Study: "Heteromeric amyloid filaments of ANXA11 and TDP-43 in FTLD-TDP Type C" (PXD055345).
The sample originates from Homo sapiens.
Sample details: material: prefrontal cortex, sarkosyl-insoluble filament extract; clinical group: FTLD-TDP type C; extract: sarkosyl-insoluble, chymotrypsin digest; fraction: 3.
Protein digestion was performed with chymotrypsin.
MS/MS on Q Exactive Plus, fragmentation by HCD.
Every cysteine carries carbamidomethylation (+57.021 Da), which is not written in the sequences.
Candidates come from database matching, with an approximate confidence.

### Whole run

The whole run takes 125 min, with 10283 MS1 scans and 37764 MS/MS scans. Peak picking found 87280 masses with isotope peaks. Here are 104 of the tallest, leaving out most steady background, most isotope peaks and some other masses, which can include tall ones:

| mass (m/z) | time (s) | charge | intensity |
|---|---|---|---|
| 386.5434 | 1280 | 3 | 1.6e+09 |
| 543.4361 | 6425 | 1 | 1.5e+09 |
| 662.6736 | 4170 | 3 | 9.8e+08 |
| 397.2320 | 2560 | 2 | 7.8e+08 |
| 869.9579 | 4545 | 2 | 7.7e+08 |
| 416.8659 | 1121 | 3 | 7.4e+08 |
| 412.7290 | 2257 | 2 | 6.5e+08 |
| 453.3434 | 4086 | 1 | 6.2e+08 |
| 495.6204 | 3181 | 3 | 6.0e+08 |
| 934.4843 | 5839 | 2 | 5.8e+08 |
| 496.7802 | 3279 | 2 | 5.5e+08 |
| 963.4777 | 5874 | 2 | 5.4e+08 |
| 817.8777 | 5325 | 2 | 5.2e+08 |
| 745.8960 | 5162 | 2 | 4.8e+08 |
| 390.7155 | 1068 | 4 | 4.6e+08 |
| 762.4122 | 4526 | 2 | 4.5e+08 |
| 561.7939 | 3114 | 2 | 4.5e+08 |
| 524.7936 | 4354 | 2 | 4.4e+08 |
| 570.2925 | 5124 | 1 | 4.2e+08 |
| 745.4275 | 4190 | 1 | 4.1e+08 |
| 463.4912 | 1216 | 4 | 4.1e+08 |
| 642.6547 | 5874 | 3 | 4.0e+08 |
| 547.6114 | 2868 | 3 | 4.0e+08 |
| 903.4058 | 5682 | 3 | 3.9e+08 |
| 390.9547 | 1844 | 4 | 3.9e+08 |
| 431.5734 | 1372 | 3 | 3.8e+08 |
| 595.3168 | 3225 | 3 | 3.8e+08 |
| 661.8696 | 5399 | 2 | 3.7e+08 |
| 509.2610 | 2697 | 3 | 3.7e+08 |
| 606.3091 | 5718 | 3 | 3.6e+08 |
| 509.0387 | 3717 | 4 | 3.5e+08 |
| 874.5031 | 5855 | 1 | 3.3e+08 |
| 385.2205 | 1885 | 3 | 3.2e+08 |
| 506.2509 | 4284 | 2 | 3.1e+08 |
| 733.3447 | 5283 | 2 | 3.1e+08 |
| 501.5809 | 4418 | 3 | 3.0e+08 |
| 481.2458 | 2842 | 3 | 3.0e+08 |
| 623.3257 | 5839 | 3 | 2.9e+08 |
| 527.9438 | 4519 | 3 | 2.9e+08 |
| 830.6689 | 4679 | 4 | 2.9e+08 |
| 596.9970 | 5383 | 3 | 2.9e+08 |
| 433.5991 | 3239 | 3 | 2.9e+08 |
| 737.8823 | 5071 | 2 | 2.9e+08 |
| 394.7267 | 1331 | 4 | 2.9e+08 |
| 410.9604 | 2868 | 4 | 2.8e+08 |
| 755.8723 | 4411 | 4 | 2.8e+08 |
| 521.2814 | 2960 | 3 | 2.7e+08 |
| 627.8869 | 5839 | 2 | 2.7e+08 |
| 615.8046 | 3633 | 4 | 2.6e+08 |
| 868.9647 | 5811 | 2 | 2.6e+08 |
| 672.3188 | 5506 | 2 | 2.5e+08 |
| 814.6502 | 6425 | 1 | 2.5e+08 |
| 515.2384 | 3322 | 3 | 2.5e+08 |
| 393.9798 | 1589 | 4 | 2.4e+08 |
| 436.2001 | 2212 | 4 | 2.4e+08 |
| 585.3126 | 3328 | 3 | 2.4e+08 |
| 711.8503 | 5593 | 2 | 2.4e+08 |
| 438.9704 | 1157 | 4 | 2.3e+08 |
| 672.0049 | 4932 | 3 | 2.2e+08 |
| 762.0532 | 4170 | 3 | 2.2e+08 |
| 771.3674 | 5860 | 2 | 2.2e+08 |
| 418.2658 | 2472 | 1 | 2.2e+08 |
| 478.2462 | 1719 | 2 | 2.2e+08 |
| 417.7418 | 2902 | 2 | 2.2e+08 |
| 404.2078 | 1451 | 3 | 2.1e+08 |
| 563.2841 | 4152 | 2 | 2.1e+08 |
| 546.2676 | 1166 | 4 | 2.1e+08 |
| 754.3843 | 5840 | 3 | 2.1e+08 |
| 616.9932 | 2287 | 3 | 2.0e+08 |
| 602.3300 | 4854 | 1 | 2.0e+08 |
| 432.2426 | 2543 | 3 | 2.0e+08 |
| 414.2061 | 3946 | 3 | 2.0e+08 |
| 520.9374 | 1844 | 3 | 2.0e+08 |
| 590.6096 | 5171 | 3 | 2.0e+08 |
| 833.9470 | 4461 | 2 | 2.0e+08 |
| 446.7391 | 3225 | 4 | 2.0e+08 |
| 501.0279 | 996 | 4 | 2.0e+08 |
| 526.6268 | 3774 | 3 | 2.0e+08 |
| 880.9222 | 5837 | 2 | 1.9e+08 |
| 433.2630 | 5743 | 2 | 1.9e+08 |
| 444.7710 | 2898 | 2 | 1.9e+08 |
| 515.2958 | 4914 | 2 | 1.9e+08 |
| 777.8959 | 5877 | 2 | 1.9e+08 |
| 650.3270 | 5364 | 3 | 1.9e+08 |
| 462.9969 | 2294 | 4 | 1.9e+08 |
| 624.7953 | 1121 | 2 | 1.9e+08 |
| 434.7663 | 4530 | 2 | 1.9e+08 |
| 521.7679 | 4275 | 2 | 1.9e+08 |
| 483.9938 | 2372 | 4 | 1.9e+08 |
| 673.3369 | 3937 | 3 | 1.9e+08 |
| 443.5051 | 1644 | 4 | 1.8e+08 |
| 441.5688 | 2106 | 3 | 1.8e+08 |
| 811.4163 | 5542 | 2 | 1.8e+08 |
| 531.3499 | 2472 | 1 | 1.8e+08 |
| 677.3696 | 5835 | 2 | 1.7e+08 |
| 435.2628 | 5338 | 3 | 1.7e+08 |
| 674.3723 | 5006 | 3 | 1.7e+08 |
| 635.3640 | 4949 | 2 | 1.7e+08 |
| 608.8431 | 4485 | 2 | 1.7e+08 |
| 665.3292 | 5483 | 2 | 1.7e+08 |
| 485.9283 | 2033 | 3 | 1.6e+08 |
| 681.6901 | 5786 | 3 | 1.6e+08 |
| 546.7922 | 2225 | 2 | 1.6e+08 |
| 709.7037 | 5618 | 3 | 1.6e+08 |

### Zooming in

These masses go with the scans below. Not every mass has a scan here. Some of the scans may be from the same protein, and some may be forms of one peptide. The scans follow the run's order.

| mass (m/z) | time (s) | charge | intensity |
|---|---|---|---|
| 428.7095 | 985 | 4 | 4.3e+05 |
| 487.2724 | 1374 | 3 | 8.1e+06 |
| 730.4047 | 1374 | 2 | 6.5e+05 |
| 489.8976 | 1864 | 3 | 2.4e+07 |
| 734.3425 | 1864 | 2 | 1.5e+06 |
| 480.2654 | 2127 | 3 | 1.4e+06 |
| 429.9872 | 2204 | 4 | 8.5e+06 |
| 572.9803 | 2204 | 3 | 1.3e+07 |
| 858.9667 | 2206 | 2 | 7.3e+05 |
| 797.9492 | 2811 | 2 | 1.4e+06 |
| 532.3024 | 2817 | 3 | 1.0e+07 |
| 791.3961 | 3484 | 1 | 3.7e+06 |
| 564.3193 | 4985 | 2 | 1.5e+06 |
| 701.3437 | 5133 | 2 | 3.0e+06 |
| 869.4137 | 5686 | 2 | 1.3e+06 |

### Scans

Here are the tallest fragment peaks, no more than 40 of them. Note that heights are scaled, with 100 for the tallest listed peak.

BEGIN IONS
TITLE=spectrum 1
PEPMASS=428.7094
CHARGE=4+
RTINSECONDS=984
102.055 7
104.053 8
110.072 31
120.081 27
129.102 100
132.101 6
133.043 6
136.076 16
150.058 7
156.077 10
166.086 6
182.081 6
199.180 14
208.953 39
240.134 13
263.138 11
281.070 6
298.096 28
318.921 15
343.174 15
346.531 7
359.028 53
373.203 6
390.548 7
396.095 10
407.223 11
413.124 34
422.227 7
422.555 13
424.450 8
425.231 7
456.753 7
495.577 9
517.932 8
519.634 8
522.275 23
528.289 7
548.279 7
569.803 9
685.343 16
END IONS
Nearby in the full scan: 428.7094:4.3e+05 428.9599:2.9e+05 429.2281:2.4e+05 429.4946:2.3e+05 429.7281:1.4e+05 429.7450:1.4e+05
Sequence: CHDQKMVKHREPF
How sure: almost certain
From: Leucine--tRNA ligase, mitochondrial (LARS2, Q15031)
Peak annotations: 102.055 is imm E | 104.053 is imm M | 110.072 is imm H | 120.081 is imm F | 133.043 is a1 | 166.086 is y1 | 263.138 is y2 | 298.096 is b2 | 343.174 is y5++ | 407.223 is y6++ | 413.124 is b3 | 424.450 is parent-NH3++++ | 456.753 is y7++ | 517.932 is y12+++ | 522.275 is y8++ | 548.279 is y4 | 685.343 is y5

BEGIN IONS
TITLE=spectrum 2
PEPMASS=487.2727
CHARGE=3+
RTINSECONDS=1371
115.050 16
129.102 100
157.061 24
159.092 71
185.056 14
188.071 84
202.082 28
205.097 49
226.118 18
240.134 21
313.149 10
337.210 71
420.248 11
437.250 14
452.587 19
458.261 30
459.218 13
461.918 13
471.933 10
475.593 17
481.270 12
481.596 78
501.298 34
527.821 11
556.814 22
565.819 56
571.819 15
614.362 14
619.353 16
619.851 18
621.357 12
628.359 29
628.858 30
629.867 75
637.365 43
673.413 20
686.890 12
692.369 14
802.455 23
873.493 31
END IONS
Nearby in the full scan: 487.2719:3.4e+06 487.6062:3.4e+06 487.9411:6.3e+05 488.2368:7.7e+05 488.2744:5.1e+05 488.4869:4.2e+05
Sequence: SNKEKAEARKLW
How sure: almost certain
From: Leucine--tRNA ligase, mitochondrial (LARS2, Q15031)
Peak annotations: 159.092 is imm W | 185.056 is b2-NH3 | 202.082 is b2 | 205.097 is y1 | 313.149 is b3-NH3 | 337.210 is y5++ | 420.248 is y10+++ | 437.250 is y7++ | 458.261 is y11+++ | 459.218 is b4 | 481.270 is parent-H2O+++ | 481.596 is parent-NH3+++ | 501.298 is y8++ | 556.814 is y9-H2O++ | 565.819 is y9++ | 571.819 is b10++ | 619.353 is b11-H2O++ | 619.851 is b11-NH3++ | 621.357 is y10-NH3++ | 628.359 is b11++ | 628.858 is b11++ isotope | 629.867 is y10++ | 673.413 is y5 | 686.890 is y11++ | 802.455 is y6 | 873.493 is y7

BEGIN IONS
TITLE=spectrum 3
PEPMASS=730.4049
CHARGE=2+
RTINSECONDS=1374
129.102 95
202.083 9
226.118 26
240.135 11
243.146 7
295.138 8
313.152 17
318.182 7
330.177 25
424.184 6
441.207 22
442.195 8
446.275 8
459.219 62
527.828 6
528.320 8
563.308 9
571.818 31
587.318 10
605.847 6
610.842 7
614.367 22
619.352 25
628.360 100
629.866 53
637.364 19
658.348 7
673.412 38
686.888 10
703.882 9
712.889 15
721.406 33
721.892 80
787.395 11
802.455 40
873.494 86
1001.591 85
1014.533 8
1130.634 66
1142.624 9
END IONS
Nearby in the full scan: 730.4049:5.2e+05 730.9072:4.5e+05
The same neutral mass as scan 2, in a different charge state and at about the same time. Recurring here: that scan's b4, b10++, b11++, y5, y6, y7, y10++ and y11++.
Sequence: SNKEKAEARKLW
How sure: almost certain
From: Leucine--tRNA ligase, mitochondrial (LARS2, Q15031)
Peak annotations: 202.083 is b2 | 243.146 is internal NK | 313.152 is b3-NH3 | 318.182 is y2 | 330.177 is b3 | 441.207 is b4-H2O | 442.195 is b4-NH3 | 446.275 is y3 | 459.219 is b4 | 563.308 is b10-NH3++ | 571.818 is b10++ | 587.318 is b5 | 619.352 is b11-H2O++ | 628.360 is b11++ | 629.866 is y10++ | 658.348 is b6 | 673.412 is y5 | 686.888 is y11++ | 721.406 is parent-H2O++ | 721.892 is parent-NH3++ | 787.395 is b7 | 802.455 is y6 | 873.494 is y7 | 1001.591 is y8 | 1014.533 is b9 | 1130.634 is y9 | 1142.624 is b10

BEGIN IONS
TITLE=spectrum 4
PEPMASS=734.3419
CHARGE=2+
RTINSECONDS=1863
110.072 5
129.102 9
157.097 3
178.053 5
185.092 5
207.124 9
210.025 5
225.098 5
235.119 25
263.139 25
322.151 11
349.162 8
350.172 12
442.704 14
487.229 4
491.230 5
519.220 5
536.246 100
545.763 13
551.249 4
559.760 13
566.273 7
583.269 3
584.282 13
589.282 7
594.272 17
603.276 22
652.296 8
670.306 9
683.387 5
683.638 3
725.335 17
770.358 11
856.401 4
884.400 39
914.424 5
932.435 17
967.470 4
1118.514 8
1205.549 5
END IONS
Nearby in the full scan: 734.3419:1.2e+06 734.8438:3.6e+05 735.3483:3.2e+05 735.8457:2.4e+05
Sequence: RYTDPHNPHSPF
How sure: almost certain
From: Leucine--tRNA ligase, mitochondrial (LARS2, Q15031)
Peak annotations: 110.072 is imm H | 157.097 is internal SP-CO | 185.092 is internal SP | 207.124 is internal PH-CO | 225.098 is internal HS | 235.119 is internal PH | 263.139 is y2 | 322.151 is internal PHS | 349.162 is internal PHN | 350.172 is y3 | 442.704 is b7++ | 487.229 is y4 | 491.230 is b8++ | 519.220 is b4-NH3 | 536.246 is b4 | 551.249 is b9-NH3++ | 559.760 is b9++ | 566.273 is y5-H2O | 583.269 is internal PHNPH | 584.282 is y5 | 594.272 is b10-H2O++ | 603.276 is b10++ | 670.306 is internal PHNPHS | 725.335 is parent-H2O++ | 770.358 is b6 | 856.401 is a7 | 884.400 is b7 | 914.424 is y8-H2O | 932.435 is y8 | 1118.514 is b9 | 1205.549 is b10

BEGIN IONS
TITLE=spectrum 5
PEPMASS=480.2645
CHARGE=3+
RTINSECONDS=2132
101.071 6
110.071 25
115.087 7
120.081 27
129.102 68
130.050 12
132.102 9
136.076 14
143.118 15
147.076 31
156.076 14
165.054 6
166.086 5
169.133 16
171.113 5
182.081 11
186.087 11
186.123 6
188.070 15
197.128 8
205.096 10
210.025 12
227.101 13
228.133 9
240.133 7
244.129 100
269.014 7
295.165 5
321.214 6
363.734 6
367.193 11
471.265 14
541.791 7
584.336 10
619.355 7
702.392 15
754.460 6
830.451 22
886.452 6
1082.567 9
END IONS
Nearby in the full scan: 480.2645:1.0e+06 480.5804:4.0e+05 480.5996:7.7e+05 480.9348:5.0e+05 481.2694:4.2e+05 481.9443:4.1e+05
Sequence: INNKACGKIPVPQ
How sure: highly likely
From: Leucine--tRNA ligase, mitochondrial (LARS2, Q15031)
Peak annotations: 101.071 is imm Q | 130.050 is y1-NH3 | 147.076 is y1 | 227.101 is y2-NH3 | 228.133 is b2 | 244.129 is y2 | 886.452 is b8

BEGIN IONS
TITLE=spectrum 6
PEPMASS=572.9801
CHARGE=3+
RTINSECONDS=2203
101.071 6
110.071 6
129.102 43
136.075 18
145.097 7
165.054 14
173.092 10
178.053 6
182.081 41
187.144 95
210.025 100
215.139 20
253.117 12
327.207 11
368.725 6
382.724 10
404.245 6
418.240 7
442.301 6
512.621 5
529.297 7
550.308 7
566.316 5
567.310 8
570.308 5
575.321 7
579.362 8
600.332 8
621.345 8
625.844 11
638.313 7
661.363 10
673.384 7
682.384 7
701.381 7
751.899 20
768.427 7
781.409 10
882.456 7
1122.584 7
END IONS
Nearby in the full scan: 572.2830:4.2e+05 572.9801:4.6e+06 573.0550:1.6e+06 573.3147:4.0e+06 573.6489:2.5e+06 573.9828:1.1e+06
Sequence: TLKVHGQATGEKLTAY
How sure: almost certain
From: Leucine--tRNA ligase, mitochondrial (LARS2, Q15031)
Peak annotations: 101.071 is imm Q | 110.071 is imm H | 136.075 is imm Y | 145.097 is internal AT-CO | 173.092 is internal AT | 182.081 is y1 | 187.144 is a2 | 215.139 is b2 | 253.117 is y2 | 382.724 is b7++ | 418.240 is b8++ | 442.301 is b4 | 567.310 is parent-NH3+++ | 579.362 is b5 | 625.844 is b12++ | 638.313 is y12++ | 673.384 is b13-H2O++ | 682.384 is b13++ | 751.899 is y14++ | 768.427 is b15++ | 781.409 is y7 | 882.456 is y8 | 1122.584 is b11

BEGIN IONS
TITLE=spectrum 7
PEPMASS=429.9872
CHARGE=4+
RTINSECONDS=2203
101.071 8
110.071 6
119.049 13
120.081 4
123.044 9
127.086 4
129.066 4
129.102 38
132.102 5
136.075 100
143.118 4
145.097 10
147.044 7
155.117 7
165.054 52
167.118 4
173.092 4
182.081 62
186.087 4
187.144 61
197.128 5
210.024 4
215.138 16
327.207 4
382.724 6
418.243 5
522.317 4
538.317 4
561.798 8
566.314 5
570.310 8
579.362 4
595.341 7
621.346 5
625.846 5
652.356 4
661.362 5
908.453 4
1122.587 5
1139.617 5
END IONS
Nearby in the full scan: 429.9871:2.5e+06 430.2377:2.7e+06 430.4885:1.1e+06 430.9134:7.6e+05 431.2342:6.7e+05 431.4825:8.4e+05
Same neutral mass as scan 6, in a different charge state and at about the same time. Shared peaks include scan 6's b2, b5, b7++, b8++, b11, b12++ and y1.
Sequence: TLKVHGQATGEKLTAY
How sure: highly likely
From: Leucine--tRNA ligase, mitochondrial (LARS2, Q15031)
Peak annotations: 101.071 is imm Q | 110.071 is imm H | 136.075 is imm Y | 145.097 is internal AT-CO | 173.092 is internal AT | 182.081 is y1 | 186.087 is internal GQ | 187.144 is a2 | 197.128 is b2-H2O | 215.138 is b2 | 382.724 is b7++ | 418.243 is b8++ | 561.798 is b11++ | 579.362 is b5 | 595.341 is y5 | 625.846 is b12++ | 1122.587 is b11

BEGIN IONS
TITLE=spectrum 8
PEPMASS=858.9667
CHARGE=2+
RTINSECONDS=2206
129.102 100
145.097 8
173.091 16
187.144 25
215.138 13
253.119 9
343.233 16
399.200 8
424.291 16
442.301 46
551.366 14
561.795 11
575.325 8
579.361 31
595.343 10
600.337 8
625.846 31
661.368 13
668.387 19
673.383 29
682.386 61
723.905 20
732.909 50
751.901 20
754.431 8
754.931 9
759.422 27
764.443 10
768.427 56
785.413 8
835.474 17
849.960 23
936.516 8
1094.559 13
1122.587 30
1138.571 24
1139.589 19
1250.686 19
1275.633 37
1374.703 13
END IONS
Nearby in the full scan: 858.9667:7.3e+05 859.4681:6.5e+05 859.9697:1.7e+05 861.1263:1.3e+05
Same neutral mass as scan 6, in a different charge state and at about the same time. Shared peaks include that scan's b4, b5, b11, b12++, b13++, b15++, y2 and y14++.
Sequence: TLKVHGQATGEKLTAY
How sure: almost certain
From: Leucine--tRNA ligase, mitochondrial (LARS2, Q15031)
Peak annotations: 145.097 is internal AT-CO | 173.091 is internal AT | 187.144 is a2 | 215.138 is b2 | 253.119 is y2 | 343.233 is b3 | 424.291 is b4-H2O | 442.301 is b4 | 551.366 is a5 | 561.795 is b11++ | 579.361 is b5 | 595.343 is y5 | 625.846 is b12++ | 673.383 is b13-H2O++ | 682.386 is b13++ | 723.905 is b14-H2O++ | 732.909 is b14++ | 751.901 is y14++ | 759.422 is b15-H2O++ | 764.443 is b7 | 768.427 is b15++ | 835.474 is b8 | 849.960 is parent-H2O++ | 936.516 is b9 | 1122.587 is b11 | 1138.571 is y11 | 1250.686 is b12 | 1275.633 is y12 | 1374.703 is y13

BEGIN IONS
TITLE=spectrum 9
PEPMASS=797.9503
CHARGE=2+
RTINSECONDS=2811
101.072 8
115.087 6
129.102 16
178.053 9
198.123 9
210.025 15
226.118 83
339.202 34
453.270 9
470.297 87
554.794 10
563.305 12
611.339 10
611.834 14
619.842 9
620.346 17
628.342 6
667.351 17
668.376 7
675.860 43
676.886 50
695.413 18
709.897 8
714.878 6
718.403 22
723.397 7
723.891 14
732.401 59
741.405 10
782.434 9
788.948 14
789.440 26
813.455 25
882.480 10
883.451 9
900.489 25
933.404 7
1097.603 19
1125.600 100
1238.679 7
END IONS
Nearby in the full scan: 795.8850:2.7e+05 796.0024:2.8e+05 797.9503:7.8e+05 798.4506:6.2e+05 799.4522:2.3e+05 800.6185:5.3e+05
Sequence: IEARASGKSPQPQLL
How sure: almost certain
From: Leucine--tRNA ligase, mitochondrial (LARS2, Q15031)
Peak annotations: 101.072 is imm Q | 198.123 is internal PQ-CO | 226.118 is internal PQ | 339.202 is internal PQL | 453.270 is y4-NH3 | 470.297 is y4 | 554.794 is b11-NH3++ | 563.305 is b11++ | 611.834 is b12++ | 628.342 is b6 | 667.351 is b7-H2O | 668.376 is y13-NH3++ | 675.860 is b13++ | 676.886 is y13++ | 695.413 is y6 | 723.397 is b14-H2O++ | 723.891 is b14-NH3++ | 732.401 is b14++ | 741.405 is y14++ | 782.434 is y7 | 788.948 is parent-H2O++ | 789.440 is parent-NH3++ | 813.455 is b8 | 882.480 is b9-H2O | 900.489 is b9 | 1097.603 is a11 | 1125.600 is b11

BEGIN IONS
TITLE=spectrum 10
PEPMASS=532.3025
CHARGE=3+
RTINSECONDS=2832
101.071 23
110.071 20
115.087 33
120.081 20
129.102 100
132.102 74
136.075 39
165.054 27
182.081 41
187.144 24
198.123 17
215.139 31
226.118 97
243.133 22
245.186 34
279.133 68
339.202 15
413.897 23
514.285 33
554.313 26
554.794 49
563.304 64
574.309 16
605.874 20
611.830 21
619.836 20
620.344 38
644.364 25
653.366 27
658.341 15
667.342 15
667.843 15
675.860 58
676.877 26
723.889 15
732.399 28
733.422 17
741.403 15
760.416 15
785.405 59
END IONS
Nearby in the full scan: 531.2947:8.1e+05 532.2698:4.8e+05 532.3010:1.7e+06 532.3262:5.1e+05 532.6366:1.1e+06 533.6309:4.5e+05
The same neutral mass as scan 9, at another charge and at about the same time. Recurring here: scan 9's b11++, b12++, b13++, b14++ and y14++.
Sequence: IEARASGKSPQPQLL
How sure: highly likely
From: Leucine--tRNA ligase, mitochondrial (LARS2, Q15031)
Peak annotations: 101.071 is imm Q | 132.102 is y1 | 215.139 is a2 | 243.133 is b2 | 245.186 is y2 | 339.202 is internal PQL | 554.313 is y11-H2O++ | 554.794 is b11-NH3++ | 563.304 is b11++ | 611.830 is b12++ | 675.860 is b13++ | 723.889 is b14-NH3++ | 732.399 is b14++ | 741.403 is y14++

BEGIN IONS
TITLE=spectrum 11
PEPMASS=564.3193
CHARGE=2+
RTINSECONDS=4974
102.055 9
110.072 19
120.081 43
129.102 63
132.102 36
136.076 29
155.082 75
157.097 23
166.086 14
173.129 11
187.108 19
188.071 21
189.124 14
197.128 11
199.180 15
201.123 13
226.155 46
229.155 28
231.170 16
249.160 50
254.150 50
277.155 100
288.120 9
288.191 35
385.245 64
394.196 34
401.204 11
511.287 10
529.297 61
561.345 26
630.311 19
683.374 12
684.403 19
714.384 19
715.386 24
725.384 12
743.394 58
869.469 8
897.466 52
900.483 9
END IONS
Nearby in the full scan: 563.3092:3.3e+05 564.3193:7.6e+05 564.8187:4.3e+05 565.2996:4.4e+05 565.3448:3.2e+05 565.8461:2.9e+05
Sequence: DVKTDALPGVL
How sure: almost certain
From: Leucine--tRNA ligase, mitochondrial (LARS2, Q15031)
Peak annotations: 132.102 is y1 | 187.108 is a2 | 231.170 is y2 | 254.150 is internal PGV | 288.120 is internal TDA | 288.191 is y3 | 385.245 is y4 | 401.204 is internal TDAL | 630.311 is b6 | 725.384 is b7-H2O | 743.394 is b7 | 869.469 is a9 | 897.466 is b9

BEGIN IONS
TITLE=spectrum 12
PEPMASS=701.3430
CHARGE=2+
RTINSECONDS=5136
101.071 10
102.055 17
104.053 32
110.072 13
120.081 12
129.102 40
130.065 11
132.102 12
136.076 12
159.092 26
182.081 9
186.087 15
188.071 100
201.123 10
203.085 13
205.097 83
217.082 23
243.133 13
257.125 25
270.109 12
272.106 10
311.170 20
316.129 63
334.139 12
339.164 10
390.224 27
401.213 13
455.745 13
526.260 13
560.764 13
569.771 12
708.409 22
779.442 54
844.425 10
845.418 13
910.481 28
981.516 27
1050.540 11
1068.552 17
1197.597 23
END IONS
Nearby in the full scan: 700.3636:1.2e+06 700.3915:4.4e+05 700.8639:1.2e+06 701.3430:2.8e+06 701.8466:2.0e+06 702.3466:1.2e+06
Sequence: TGKGGPPLAMASEW
How sure: almost certain
From: Leucine--tRNA ligase, mitochondrial (LARS2, Q15031)
Peak annotations: 102.055 is imm E | 104.053 is imm M | 159.092 is imm W | 203.085 is internal AM | 205.097 is y1 | 217.082 is internal SE | 316.129 is y2-H2O | 334.139 is y2 | 390.224 is b9++ | 401.213 is b5 | 455.745 is b10++ | 708.409 is b8 | 779.442 is b9 | 910.481 is b10 | 981.516 is b11 | 1050.540 is b12-H2O | 1068.552 is b12 | 1197.597 is b13

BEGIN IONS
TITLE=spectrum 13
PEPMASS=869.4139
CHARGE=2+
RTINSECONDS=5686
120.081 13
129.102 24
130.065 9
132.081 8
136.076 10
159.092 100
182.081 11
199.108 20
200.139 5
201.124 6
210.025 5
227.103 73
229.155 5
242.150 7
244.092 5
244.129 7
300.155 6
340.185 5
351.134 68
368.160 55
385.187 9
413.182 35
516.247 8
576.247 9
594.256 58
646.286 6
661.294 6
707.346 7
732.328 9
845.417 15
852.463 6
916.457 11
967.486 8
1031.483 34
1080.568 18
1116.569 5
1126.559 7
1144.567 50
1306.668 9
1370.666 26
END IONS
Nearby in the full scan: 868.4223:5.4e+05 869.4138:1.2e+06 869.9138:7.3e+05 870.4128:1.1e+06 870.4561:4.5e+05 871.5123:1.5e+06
Sequence: AKAM[+15.9949]QDALADLPEWY
How sure: almost certain
From: Leucine--tRNA ligase, mitochondrial (LARS2, Q15031)
Peak annotations: 136.076 is imm Y | 159.092 is imm W | 182.081 is y1 | 199.108 is internal PE-CO | 200.139 is b2 | 227.103 is internal PE | 244.092 is internal QD | 300.155 is internal DAL | 340.185 is internal LPE | 368.160 is y2 | 413.182 is internal PEW | 516.247 is b10++ | 576.247 is y4-H2O | 594.256 is y4 | 661.294 is b6 | 707.346 is y5 | 732.328 is b7 | 845.417 is b8 | 852.463 is b9-CH4SO | 916.457 is b9 | 967.486 is b10-CH4SO | 1031.483 is b10 | 1080.568 is b11-CH4SO | 1116.569 is a11 | 1126.559 is b11-H2O | 1144.567 is b11 | 1306.668 is b13-CH4SO | 1370.666 is b13

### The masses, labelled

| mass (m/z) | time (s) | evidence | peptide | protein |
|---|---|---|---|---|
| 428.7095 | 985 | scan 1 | CHDQKMVKHREPF | LARS2 |
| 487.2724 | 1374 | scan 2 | SNKEKAEARKLW | LARS2 |
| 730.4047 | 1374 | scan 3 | SNKEKAEARKLW | LARS2 |
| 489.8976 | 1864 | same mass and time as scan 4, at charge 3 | RYTDPHNPHSPF | LARS2 |
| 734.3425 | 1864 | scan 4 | RYTDPHNPHSPF | LARS2 |
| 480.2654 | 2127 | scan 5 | INNKACGKIPVPQ | LARS2 |
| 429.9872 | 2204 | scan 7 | TLKVHGQATGEKLTAY | LARS2 |
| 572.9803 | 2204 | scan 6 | TLKVHGQATGEKLTAY | LARS2 |
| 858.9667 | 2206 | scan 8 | TLKVHGQATGEKLTAY | LARS2 |
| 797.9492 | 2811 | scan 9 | IEARASGKSPQPQLL | LARS2 |
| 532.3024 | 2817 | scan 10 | IEARASGKSPQPQLL | LARS2 |
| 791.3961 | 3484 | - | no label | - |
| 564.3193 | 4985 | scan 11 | DVKTDALPGVL | LARS2 |
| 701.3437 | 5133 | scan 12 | TGKGGPPLAMASEW | LARS2 |
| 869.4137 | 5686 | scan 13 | AKAM[+15.9949]QDALADLPEWY | LARS2 |

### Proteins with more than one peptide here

- Scans 1, 2, 3, 4, 5, 6, 7, 8, 9, 10, 11, 12 and 13: 9 peptides of Leucine--tRNA ligase, mitochondrial (LARS2, Q15031). These scans cover residues 249-263, 284-299, 488-501, 532-543, 578-590, 679-689, 703-729 and 845-857 of its 903 residues.